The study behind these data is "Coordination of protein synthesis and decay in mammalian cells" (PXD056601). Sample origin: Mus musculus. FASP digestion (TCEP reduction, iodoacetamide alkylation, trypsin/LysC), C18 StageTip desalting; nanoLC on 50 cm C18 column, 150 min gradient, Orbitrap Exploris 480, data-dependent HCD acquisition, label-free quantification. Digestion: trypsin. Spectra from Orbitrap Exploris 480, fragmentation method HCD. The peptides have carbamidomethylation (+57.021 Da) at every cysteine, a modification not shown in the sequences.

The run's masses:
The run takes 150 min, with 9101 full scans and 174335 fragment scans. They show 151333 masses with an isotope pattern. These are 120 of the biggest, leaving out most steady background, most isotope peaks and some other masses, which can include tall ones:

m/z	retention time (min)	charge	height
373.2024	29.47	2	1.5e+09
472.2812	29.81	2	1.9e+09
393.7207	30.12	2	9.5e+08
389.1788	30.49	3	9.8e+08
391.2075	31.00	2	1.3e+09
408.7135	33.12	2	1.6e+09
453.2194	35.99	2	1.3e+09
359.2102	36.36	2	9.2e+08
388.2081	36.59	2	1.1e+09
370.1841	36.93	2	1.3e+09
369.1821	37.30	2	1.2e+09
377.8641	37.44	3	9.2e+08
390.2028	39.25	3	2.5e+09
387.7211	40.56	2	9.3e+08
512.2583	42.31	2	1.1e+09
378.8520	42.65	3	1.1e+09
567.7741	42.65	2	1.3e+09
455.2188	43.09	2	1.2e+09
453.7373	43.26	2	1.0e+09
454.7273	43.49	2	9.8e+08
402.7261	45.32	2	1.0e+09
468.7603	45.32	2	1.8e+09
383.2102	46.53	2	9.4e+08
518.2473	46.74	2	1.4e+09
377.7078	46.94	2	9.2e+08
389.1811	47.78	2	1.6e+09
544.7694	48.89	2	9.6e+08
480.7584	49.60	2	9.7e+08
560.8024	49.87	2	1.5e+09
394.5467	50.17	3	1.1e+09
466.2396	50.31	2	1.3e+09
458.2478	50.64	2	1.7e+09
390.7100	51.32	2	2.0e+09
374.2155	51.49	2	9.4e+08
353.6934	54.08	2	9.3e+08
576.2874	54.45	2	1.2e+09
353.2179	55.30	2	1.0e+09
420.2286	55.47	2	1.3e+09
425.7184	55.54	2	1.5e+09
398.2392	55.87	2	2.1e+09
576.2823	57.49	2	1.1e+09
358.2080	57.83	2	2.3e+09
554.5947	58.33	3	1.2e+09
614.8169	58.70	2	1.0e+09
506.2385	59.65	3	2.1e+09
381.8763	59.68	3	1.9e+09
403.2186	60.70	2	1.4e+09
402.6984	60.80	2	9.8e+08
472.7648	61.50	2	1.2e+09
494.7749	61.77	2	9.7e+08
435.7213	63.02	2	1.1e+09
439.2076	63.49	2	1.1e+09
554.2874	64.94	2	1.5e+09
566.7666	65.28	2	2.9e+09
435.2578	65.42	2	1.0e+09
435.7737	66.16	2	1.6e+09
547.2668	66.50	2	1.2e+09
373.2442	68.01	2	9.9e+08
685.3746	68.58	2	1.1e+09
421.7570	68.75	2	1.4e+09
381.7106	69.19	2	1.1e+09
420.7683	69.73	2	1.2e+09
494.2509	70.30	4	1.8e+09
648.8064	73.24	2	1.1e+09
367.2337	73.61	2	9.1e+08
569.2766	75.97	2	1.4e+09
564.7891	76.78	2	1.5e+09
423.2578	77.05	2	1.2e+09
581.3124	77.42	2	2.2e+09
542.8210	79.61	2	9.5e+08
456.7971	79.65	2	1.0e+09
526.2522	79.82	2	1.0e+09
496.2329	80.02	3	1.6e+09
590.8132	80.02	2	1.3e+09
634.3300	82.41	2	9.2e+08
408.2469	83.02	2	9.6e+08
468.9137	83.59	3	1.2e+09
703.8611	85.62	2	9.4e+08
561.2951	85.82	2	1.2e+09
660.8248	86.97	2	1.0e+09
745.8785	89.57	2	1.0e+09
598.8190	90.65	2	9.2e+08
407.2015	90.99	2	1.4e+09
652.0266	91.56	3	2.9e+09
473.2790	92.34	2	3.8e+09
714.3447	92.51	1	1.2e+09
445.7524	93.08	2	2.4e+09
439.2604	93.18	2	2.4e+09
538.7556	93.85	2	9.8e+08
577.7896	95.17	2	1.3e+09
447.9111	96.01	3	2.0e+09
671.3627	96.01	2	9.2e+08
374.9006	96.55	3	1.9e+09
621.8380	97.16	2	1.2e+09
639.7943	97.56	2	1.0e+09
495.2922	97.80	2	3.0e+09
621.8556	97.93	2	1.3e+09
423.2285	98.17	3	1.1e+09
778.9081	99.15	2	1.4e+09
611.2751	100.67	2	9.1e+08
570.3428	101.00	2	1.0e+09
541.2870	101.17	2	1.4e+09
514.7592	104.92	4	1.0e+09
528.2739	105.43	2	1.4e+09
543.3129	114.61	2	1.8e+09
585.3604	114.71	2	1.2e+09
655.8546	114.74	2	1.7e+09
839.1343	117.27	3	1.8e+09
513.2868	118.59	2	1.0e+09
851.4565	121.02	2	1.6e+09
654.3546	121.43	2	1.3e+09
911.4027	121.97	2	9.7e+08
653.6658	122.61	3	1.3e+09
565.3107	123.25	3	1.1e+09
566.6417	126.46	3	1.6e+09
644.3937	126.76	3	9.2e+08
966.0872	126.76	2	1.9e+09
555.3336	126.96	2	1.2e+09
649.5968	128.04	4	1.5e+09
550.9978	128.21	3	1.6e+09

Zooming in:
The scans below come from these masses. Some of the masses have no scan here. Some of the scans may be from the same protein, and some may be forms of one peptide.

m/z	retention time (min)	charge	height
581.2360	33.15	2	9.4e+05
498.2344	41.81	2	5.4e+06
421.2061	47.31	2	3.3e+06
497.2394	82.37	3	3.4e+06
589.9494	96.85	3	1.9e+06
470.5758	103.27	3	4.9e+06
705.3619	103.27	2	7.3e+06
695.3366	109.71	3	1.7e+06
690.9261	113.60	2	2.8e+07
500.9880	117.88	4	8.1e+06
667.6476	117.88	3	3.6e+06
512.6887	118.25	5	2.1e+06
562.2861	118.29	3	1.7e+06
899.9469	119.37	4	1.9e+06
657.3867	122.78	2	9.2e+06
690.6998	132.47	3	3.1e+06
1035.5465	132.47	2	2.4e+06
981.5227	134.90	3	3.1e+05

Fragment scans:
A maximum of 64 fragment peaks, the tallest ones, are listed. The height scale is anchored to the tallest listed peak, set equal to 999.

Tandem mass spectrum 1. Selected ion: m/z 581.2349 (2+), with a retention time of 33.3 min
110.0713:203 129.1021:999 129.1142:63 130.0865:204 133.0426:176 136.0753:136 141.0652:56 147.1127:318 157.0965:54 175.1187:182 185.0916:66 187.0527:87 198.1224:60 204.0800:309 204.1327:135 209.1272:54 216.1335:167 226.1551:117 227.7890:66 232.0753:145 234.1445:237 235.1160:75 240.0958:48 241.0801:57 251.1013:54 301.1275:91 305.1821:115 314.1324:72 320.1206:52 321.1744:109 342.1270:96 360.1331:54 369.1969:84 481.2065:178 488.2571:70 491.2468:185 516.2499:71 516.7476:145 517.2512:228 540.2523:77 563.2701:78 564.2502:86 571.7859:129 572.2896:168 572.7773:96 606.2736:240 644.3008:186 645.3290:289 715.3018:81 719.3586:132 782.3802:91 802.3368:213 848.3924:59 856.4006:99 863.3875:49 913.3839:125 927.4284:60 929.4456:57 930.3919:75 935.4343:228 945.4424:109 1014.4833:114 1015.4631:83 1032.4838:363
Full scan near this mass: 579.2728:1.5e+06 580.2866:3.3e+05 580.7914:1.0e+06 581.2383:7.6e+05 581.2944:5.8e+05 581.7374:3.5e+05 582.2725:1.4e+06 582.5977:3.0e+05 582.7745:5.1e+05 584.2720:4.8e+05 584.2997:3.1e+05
Fragment ions: y1-18 129.1021, y1 147.1127, a2 204.0800, y2 234.1445, y7 802.3368, y1-17 130.0865, y4 481.2065, a1 133.0426, y2-18 216.1335, b2 232.0753, immonium Y 136.0753, y3 321.1744, b3-18 342.1270, y6 715.3018, y8 930.3919, b3 360.1331
Leading candidate: CAQSAYCSSK
Certainty: 0.99
Protein: Myotubularin-related protein 9 (Mtmr9, Q9Z2D0)

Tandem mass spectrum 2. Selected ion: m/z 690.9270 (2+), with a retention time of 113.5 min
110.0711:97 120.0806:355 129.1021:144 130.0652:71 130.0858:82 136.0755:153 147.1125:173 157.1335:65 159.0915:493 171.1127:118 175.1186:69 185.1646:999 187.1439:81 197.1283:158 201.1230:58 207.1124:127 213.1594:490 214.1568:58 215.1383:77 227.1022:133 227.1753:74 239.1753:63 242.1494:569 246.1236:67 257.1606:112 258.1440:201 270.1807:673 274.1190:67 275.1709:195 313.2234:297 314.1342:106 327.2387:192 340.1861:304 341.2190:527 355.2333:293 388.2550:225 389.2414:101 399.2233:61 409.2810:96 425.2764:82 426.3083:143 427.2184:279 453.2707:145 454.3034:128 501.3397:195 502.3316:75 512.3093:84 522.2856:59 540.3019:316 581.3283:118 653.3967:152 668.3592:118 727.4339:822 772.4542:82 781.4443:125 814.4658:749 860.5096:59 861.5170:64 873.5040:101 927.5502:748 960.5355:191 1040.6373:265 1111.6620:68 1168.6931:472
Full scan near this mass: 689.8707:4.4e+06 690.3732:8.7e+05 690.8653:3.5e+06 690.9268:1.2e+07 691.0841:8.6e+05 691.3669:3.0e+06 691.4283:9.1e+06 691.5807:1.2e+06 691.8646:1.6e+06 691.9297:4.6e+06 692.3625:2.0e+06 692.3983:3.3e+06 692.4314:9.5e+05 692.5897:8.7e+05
Fragment ions: a2 185.1646, y6 727.4339, y7 814.4658, y8 927.5502, b3 270.1807, internal IQ 242.1494, b4 341.2190, b2 213.1594, y11 1168.6931, internal PEL 340.1861, a4 313.2234, internal LIQ 355.2333, internal LSPE 427.2184, y9 1040.6373, y3 388.2550, y2-17 258.1440, y4 501.3397, y2 275.1709, y1 147.1125, internal PELI 453.2707, y1-18 129.1021, a5 426.3083, internal PE 227.1022, b5 454.3034, internal LG 171.1127, internal PELIQ 581.3283, y2-18 257.1606, internal SPE 314.1342, y9-17^2 512.3093, y1-17 130.0858, internal LL 227.1753, y10 1111.6620, y7-17^2 399.2233, internal LS 201.1230, internal IQ-28 214.1568
Leading candidate: VLGALLSPELIQK
Certainty: 0.75

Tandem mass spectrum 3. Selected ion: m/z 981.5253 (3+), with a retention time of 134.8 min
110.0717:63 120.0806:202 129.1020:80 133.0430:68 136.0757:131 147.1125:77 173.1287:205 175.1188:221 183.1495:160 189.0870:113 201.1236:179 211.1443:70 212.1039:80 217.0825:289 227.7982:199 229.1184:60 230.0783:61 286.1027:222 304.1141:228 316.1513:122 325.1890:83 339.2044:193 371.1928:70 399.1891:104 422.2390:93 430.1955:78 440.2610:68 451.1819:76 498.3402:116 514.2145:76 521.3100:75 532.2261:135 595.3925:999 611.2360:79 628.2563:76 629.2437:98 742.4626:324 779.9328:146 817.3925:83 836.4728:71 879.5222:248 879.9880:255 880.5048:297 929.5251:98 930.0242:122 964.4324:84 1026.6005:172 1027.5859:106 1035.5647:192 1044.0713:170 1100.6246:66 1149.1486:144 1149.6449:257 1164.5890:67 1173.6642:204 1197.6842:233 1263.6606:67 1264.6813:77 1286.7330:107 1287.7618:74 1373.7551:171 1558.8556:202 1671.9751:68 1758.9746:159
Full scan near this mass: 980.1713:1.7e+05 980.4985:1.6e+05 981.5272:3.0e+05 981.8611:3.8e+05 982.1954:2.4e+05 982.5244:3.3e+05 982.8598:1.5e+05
Fragment ions: y5 595.3925, y6 742.4626, b2 217.0825, y20^2+i 1149.6449, y15^2 879.9880, y7 879.5222, b3 304.1141, b3-18 286.1027, y1 175.1188, internal SL-28 173.1287, y9 1173.6642, y13 1558.8556, immonium F 120.0806, internal PIQ 339.2044, y18-17^2 1035.5647, internal SL 201.1236, y8 1026.6005, y18^2 1044.0713, internal PI-28 183.1495, y15 1758.9746, y13^2 779.9328, y20^2 1149.1486, b5 532.2261, y16^2+i 930.0242, internal SLD 316.1513, y4 498.3402, a2 189.0870, y10 1286.7330, b4-18 399.1891, b6-17 629.2437, y16^2 929.5251, internal NPI 325.1890, internal NP 212.1039, internal SLDN 430.1955, b6-18 628.2563, b5-18 514.2145, y14^2 836.4728, internal PI 211.1443, y7^2 440.2610, y19^2 1100.6246, immonium H 110.0717, internal DN 230.0783, internal LD 229.1184
Leading candidate: SESLDNPIQTVSLGQSLFFHFPPLLR
Certainty: 0.90
Protein: BOS complex subunit NOMO1 (Nomo1, Q6GQT9)

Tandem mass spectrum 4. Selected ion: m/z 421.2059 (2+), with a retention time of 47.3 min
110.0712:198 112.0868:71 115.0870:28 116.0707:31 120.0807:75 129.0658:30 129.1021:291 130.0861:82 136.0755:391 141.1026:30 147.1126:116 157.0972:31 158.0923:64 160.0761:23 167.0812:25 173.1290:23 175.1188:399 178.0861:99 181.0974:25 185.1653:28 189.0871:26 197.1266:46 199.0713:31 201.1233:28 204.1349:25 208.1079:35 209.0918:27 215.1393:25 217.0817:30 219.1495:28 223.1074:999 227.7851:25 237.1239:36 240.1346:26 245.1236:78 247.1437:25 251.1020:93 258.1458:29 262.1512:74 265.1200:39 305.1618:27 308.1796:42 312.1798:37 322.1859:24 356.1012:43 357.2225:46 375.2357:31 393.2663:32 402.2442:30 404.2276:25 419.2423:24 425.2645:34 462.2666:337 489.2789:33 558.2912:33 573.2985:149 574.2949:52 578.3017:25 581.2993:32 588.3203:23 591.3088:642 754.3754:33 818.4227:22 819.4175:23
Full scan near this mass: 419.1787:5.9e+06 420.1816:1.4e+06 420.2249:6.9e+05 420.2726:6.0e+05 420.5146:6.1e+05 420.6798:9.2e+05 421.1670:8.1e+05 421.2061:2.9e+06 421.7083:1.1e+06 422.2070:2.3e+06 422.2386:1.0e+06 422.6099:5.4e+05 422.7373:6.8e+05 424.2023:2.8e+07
Fragment ions: a2 223.1074, y5 591.3088, y1 175.1188, immonium Y 136.0755, y4 462.2666, y5-18 573.2985, b2 251.1020, y2-17 245.1236, y2 262.1512, immonium R-17 112.0868, y1-17 158.0923, y3-18 357.2225, y6 754.3754, y3 375.2357, internal ES-18 199.0713, internal ES 217.0817, internal SL 201.1233, internal ES-28 189.0871, internal SL-28 173.1290
Leading candidate: SYESLSR
Certainty: 0.99
Protein: F-box only protein 30 (Fbxo30, Q8BJL1)

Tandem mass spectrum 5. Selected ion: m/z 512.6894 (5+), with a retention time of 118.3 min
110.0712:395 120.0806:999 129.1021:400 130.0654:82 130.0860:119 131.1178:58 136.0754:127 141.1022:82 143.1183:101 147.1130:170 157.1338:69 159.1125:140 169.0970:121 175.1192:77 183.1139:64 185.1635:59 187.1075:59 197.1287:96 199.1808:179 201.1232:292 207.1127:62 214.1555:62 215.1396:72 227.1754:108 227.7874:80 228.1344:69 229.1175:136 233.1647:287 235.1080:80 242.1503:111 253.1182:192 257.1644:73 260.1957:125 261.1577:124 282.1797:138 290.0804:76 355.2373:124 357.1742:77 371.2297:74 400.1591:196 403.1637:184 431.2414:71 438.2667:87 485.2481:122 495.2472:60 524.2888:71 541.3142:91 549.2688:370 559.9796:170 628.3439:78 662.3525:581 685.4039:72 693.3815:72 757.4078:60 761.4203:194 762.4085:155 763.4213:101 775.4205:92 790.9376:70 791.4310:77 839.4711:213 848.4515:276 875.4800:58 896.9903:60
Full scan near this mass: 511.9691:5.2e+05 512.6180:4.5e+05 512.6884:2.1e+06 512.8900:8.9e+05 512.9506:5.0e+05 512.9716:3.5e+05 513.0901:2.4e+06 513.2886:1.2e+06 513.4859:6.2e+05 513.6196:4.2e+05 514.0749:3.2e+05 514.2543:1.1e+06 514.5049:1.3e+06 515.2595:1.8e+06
Fragment ions: immonium F 120.0806, y1-18 129.1021, immonium H 110.0712, y14^2 839.4711, a2 199.1808, y1 147.1130, y14^3 559.9796, y6 762.4085, b3 355.2373, y1-17 130.0860, b2 227.1754, y3 431.2414, y13^2 790.9376, y15^2 896.9903, y7 875.4800
Leading candidate: LLQLADIDPTLRPTHLSLMHFK
Certainty: 0.90
Protein: Dimethyladenosine transferase 1, mitochondrial (Tfb1m, Q8JZM0)

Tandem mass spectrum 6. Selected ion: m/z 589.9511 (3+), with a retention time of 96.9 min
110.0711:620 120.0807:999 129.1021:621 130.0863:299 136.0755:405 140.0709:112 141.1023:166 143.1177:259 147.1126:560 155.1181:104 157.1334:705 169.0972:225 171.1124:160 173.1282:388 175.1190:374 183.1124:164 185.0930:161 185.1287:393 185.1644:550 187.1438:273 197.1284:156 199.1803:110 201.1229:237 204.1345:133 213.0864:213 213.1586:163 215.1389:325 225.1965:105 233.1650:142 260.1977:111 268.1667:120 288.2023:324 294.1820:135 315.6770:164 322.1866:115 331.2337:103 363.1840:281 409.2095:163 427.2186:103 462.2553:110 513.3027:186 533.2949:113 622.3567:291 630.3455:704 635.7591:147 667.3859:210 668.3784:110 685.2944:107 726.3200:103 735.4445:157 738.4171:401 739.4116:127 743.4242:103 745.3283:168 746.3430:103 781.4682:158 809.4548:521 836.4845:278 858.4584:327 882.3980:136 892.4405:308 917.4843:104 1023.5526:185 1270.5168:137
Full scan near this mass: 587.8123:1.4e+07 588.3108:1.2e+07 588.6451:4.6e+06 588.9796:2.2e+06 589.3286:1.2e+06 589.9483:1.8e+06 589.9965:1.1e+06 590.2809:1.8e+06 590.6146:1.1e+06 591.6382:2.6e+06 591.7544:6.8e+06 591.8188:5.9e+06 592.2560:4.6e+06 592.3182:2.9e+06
Fragment ions: immonium F 120.0807, a2 157.1334, y1-18 129.1021, immonium H 110.0711, y1 147.1126, b2 185.1287, y1-17 130.0863, y6 745.3283, y11^2 635.7591, y11 1270.5168, y7 882.3980, y2 294.1820, y12^2 685.2944
Leading candidate: ALLTVDSDAHGSFCFK
Certainty: 0.90
Protein: BOS complex subunit NOMO1 (Nomo1, Q6GQT9)

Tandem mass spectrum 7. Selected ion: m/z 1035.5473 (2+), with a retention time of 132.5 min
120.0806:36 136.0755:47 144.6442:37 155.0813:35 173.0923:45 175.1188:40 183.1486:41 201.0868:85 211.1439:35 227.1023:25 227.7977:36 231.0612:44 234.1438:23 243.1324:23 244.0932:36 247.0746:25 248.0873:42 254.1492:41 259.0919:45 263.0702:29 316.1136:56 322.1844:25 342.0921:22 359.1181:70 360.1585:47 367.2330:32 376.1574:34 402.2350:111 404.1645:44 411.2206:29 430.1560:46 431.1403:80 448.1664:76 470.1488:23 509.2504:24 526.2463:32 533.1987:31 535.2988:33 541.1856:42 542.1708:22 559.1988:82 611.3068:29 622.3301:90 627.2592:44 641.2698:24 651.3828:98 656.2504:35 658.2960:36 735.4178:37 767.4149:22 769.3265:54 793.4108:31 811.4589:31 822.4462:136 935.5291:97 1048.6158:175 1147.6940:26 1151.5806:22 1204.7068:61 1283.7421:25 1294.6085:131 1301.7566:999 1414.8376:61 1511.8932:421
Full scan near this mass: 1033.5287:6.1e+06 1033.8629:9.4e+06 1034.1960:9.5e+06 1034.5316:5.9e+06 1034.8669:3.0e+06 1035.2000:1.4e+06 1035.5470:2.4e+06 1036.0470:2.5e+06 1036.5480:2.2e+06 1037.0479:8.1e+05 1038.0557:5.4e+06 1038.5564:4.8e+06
Fragment ions: y13 1301.7566, y15 1511.8932, y10 1048.6158, y8 822.4462, y13^2 651.3828, y9 935.5291, y6 622.3301, b2 201.0868, b5 559.1988, b4 431.1403, internal DDQ 359.1181, y12 1204.7068, y14 1414.8376, b3 316.1136, a2 173.0923, internal DD 231.0612, b5-18 541.1856, internal PGV 254.1492, internal PL-28 183.1486, y1 175.1188, y7 735.4178, immonium F 120.0806, internal DQ 244.0932, internal PL 211.1439, internal PG 155.0813, b6 656.2504, y5 535.2988, internal LPGV 367.2330, y2 322.1844, y13-18 1283.7421, b5-17 542.1708
Leading candidate: AEDDQPLPGVLLSLSGGVFR
Certainty: 0.99
Protein: BOS complex subunit NOMO1 (Nomo1, Q6GQT9)

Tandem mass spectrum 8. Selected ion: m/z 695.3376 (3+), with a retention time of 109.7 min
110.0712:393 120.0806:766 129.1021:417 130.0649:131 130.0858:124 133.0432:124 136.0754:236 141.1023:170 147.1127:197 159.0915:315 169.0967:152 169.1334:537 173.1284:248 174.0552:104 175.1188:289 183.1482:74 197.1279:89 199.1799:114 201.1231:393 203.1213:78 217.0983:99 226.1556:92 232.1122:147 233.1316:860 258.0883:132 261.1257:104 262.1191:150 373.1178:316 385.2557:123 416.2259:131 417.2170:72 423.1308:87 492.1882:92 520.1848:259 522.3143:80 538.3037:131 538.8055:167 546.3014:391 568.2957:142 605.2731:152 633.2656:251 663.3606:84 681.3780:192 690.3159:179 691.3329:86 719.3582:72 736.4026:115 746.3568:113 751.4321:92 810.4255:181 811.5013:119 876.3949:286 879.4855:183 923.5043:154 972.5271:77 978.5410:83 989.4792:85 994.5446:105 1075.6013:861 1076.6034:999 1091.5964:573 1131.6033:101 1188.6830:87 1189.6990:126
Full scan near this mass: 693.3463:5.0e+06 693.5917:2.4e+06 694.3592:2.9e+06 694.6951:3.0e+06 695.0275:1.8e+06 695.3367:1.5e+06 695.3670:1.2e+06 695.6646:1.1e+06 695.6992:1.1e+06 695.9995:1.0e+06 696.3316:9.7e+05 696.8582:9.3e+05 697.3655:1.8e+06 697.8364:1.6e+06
Fragment ions: immonium F 120.0806, y1-18 129.1021, immonium H 110.0712, y1 147.1127, b2 262.1191, y1-17 130.0858, immonium C(cam) 133.0432, y7 736.4026, y9 972.5271, y7-17 719.3582
Leading candidate: FNSLCFINDHVGFQGSIK at M+1
Certainty: 0.40
Other contenders: FNSLCFIN(+0.98)DHVGFQGSIK (0.10)
The 1 Da shift has two readings: isotope or deamidation.
Protein: Pseudouridylate synthase PUS7L (Pus7l, Q8CE46), if the peptide is right

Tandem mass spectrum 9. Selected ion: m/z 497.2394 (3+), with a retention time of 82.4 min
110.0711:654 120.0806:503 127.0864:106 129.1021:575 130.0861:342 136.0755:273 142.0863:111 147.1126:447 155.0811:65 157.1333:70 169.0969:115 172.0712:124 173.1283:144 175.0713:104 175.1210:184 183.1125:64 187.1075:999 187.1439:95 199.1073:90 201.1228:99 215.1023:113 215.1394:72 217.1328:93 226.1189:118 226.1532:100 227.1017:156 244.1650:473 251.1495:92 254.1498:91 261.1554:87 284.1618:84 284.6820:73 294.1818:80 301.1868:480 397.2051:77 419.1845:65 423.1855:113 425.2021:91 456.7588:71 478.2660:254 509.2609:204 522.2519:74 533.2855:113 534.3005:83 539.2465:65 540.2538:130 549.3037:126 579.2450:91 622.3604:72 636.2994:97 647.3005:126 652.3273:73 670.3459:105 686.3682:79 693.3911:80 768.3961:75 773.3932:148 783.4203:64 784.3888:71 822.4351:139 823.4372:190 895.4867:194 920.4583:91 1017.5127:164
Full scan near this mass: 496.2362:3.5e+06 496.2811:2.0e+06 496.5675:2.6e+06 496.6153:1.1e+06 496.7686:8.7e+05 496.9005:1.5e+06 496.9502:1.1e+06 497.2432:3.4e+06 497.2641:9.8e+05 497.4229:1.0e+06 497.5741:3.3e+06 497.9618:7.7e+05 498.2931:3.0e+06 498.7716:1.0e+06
Fragment ions: a2 187.1075, immonium H 110.0711, y1-18 129.1021, immonium F 120.0806, y1 147.1126, y1-17 130.0861, y4 478.2660, y9^2 509.2609, y9 1017.5127, y7 773.3932, internal PFSHA 540.2538, y5 549.3037, b2 215.1023, y8 920.4583, y2 294.1818, y6 686.3682
Leading candidate: DVNGSPFSHAPSFK
Certainty: 0.99
Protein: F-box only protein 30 (Fbxo30, Q8BJL1)

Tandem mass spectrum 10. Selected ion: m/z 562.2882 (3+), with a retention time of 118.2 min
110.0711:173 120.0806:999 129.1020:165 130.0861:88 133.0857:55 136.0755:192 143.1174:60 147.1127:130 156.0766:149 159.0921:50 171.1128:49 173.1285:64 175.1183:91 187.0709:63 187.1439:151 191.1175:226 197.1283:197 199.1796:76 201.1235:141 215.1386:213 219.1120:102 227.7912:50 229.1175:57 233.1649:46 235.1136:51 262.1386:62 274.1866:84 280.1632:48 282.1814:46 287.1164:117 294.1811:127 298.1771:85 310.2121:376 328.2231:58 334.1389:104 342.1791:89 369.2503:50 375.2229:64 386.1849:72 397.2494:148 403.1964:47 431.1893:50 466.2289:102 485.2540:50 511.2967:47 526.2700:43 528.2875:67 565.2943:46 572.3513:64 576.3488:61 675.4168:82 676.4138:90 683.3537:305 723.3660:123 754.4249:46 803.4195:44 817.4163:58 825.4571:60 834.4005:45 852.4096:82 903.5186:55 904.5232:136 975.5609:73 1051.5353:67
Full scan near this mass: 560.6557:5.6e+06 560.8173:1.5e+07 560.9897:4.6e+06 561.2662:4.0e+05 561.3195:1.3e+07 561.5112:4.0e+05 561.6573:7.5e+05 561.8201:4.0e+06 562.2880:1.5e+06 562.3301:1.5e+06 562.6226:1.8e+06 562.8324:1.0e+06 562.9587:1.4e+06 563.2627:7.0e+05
Fragment ions: immonium F 120.0806, immonium Y 136.0755, y1-18 129.1020, y1 147.1127, y2 294.1811, y7 723.3660, y4 466.2289, y1-17 130.0861, y8 852.4096, b2 187.0709, b4-18 431.1893, y5 565.2943, y8-18 834.4005
Leading candidate: EGYVLTAVEGTVGDFK
Certainty: 0.90
Protein: BOS complex subunit NOMO1 (Nomo1, Q6GQT9)

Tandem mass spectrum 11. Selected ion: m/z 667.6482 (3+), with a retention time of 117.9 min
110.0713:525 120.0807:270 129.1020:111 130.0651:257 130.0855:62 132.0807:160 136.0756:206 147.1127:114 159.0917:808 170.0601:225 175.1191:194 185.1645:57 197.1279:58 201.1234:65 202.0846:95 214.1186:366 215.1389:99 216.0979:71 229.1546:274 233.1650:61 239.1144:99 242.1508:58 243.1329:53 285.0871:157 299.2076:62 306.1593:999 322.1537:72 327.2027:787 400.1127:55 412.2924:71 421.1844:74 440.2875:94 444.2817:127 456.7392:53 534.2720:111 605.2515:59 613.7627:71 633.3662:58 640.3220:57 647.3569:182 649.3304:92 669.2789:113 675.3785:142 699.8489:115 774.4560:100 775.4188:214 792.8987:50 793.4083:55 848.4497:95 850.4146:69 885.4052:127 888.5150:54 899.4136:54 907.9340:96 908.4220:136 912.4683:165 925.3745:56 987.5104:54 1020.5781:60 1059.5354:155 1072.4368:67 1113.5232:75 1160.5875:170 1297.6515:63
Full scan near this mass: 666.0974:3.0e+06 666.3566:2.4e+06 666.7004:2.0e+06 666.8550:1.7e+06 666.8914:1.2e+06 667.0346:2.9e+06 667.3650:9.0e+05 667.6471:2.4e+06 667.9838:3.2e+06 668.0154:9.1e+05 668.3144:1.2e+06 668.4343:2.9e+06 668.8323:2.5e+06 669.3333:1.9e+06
Fragment ions: y2 306.1593, immonium W 159.0917, immonium H 110.0713, immonium F 120.0807, y6 775.4188, y1 175.1191, y5 647.3569, y9 1160.5875, y7 912.4683, y8 1059.5354, y11^2 699.8489, b11-17^2 669.2789, y4 534.2720, internal TH 239.1144, y15^2 907.9340, y10^2 649.3304, y3 421.1844, b10^2 613.7627, y14^2 850.4146, internal VT 201.1234, y10 1297.6515, internal QL 242.1508, y10-18^2 640.3220, y15-17^2 899.4136, y7^2 456.7392, y13^2 792.8987
Leading candidate: WDDSVTHTFHQLLDMR
Certainty: 0.99
Protein: Large ribosomal subunit protein mL38 (Mrpl38, Q8K2M0)

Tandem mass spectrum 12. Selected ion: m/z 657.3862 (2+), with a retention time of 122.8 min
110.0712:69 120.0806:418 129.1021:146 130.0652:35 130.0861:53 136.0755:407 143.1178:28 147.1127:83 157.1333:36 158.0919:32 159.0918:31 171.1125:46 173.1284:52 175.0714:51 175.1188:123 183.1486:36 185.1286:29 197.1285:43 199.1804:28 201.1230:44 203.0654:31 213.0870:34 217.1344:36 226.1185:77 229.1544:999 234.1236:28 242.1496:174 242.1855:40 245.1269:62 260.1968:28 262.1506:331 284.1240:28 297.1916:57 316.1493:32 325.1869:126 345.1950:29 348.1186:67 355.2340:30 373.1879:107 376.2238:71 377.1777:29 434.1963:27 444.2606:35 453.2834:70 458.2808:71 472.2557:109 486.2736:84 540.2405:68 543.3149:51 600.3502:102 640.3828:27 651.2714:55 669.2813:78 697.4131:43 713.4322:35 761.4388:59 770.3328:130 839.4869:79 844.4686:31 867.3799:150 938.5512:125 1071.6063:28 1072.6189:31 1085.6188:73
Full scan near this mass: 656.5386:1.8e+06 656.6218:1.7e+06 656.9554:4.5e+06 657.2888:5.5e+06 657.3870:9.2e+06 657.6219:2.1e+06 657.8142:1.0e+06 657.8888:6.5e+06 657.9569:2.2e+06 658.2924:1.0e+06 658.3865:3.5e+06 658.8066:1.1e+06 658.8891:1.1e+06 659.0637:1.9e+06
Fragment ions: y2 229.1544, immonium F 120.0806, b3 242.1496, internal PQV 325.1869, b9 938.5512, internal PQVF 472.2557, b4 373.1879, b5 486.2736, b8 839.4869, b10 1085.6188, a5 458.2808, y3 376.2238, internal KPQV 453.2834, b10^2 543.3149, y9 1072.6189, a4 345.1950
Leading candidate: AGLMLKPQVFPL
Certainty: 0.99
Protein: BOS complex subunit NOMO1 (Nomo1, Q6GQT9)

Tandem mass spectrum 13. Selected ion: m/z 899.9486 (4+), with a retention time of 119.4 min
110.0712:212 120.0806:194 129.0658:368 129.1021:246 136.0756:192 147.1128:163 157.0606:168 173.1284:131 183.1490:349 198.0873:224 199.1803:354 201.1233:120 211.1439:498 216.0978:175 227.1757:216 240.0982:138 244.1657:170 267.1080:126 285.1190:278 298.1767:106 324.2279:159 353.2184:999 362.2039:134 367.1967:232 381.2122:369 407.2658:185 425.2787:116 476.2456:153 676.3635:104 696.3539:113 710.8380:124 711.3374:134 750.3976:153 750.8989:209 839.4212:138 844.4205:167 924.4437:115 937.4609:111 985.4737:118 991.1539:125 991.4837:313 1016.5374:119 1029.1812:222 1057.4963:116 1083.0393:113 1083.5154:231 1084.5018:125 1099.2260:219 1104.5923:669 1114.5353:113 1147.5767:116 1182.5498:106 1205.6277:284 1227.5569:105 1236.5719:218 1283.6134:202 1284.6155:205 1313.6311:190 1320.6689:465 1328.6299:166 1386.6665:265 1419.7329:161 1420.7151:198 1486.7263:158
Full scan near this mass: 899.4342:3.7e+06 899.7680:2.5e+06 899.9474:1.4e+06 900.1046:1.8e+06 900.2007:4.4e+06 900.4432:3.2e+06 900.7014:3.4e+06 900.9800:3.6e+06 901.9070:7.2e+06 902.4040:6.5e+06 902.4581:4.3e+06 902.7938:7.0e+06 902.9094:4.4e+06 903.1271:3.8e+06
Fragment ions: b2 129.0658, y27^3+i 991.4837, b4-18 285.1190, y1-18 129.1021, b3-18 198.0873, immonium H 110.0712, y11+i 1284.6155, y11 1283.6134, immonium F 120.0806, immonium Y 136.0756, b3 216.0978, y15^2 844.4205, y1 147.1128, internal PLI 324.2279, y4 476.2456, y7 839.4212, y3 362.2039, y12^2+i 711.3374, y27^3 991.1539, y12^2 710.8380, internal PLIT 425.2787, y25^3 924.4437, y20^2 1083.0393, y17^2 937.4609, internal SPL 298.1767, y6 676.3635
Leading candidate: GASSPLITVFTDDKGAYSVGPLHSDLEYTVNSQK
Certainty: 0.90
Protein: BOS complex subunit NOMO1 (Nomo1, Q6GQT9)

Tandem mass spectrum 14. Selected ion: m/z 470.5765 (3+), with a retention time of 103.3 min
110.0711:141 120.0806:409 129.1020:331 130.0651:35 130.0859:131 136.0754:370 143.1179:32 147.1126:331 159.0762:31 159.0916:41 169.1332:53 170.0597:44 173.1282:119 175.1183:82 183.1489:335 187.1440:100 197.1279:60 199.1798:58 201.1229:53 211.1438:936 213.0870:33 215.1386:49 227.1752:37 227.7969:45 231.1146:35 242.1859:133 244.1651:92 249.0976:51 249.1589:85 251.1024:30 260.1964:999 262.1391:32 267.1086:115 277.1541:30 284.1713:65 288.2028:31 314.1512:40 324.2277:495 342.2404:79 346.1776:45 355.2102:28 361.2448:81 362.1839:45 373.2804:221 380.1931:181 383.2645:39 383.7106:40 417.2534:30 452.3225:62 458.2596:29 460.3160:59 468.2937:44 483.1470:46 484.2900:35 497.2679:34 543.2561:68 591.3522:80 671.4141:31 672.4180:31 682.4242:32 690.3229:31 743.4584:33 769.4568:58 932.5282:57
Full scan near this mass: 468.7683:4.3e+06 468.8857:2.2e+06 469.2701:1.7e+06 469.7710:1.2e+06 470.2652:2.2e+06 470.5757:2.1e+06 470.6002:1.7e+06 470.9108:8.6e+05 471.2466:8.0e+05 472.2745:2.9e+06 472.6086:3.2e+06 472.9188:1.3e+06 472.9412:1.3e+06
Fragment ions: y2 260.1964, immonium F 120.0806, immonium Y 136.0754, y1 147.1126, y1-18 129.1020, b3 380.1931, immonium H 110.0711, y2-18 242.1859, y1-17 130.0859, internal VT-28 173.1282, b2 267.1086, internal TI-28 187.1440, y3 361.2448, y5 591.3522, b4 543.2561, internal TI-18 197.1279, y4 460.3160, internal VT 201.1229, b2-18 249.0976, internal TI 215.1386, b3-18 362.1839, internal MV 231.1146, b5 690.3229
Leading candidate: EHLYFEMVTIK
Certainty: 0.99
Protein: BOS complex subunit NOMO1 (Nomo1, Q6GQT9)
Probably mixed in: IYSLYSTLLAHK (3+, m/z 470.26): b2 277.1541, y2 284.1713, y3 355.2102, y4 468.2937, y6 682.4242, y7 769.4568

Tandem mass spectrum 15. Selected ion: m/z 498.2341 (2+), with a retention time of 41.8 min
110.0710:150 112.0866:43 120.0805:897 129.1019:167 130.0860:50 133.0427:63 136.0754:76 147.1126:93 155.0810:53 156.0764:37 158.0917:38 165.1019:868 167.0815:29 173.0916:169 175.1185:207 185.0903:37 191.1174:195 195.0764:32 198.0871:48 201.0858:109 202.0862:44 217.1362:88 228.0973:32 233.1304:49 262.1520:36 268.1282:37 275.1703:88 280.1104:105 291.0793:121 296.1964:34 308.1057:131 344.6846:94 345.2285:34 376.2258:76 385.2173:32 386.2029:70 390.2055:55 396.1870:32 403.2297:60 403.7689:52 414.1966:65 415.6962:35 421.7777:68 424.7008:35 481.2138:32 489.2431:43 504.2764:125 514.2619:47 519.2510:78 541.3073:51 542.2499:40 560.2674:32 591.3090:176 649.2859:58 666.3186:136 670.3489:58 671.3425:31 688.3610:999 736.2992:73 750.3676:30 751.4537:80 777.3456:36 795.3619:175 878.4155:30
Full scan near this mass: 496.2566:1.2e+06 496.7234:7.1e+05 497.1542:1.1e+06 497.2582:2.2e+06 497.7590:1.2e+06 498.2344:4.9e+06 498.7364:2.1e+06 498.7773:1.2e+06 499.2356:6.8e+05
Fragment ions: y7 688.3610, immonium F 120.0805, y6 591.3090, y1-18 129.1019, b2 308.1057, y5 504.2764, a2 280.1104, y7^2 344.6846, y1 147.1126, y3 275.1703, y4-17 386.2029, internal PSTQ 414.1966, immonium C(cam) 133.0427, y4 403.2297, y7-18 670.3489, y1-17 130.0860, internal PS 185.0903, y8-18^2 415.6962, y8^2 424.7008, y4-18 385.2173, internal PS-18 167.0815
Leading candidate: FCPSTQGAK
Certainty: 0.99
Protein: F-box only protein 30 (Fbxo30, Q8BJL1)

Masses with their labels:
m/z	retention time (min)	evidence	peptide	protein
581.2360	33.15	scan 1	CAQSAYCSSK	Mtmr9
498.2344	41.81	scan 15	FCPSTQGAK	Fbxo30
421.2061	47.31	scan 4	SYESLSR	Fbxo30
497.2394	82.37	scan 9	DVNGSPFSHAPSFK	Fbxo30
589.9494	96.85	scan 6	ALLTVDSDAHGSFCFK	Nomo1
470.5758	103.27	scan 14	EHLYFEMVTIK	Nomo1
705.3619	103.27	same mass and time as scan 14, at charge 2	EHLYFEMVTIK	Nomo1
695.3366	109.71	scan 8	FNSLCFINDHVGFQGSIK at M+1 (only a guess)	Pus7l, if the peptide is right
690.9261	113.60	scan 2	VLGALLSPELIQK (uncertain)	-
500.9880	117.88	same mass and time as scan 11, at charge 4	WDDSVTHTFHQLLDMR	Mrpl38
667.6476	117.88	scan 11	WDDSVTHTFHQLLDMR	Mrpl38
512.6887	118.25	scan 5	LLQLADIDPTLRPTHLSLMHFK	Tfb1m
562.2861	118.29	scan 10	EGYVLTAVEGTVGDFK	Nomo1
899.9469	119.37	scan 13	GASSPLITVFTDDKGAYSVGPLHSDLEYTVNSQK	Nomo1
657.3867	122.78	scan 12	AGLMLKPQVFPL	Nomo1
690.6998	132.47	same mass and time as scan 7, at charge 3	AEDDQPLPGVLLSLSGGVFR	Nomo1
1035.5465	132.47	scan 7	AEDDQPLPGVLLSLSGGVFR	Nomo1
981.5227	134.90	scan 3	SESLDNPIQTVSLGQSLFFHFPPLLR	Nomo1

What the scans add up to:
- Scans 3, 6, 7, 10, 12, 13 and 14: 7 peptides of BOS complex subunit NOMO1 (Nomo1, Q6GQT9). These scans cover residues 374-384, 433-448, 467-478, 814-863, 876-895 and 1072-1097 of its 1214 residues.
- Scans 4, 9 and 15: 3 peptides of F-box only protein 30 (Fbxo30, Q8BJL1). These scans cover residues 107-113, 379-392 and 570-578 of its 746 residues.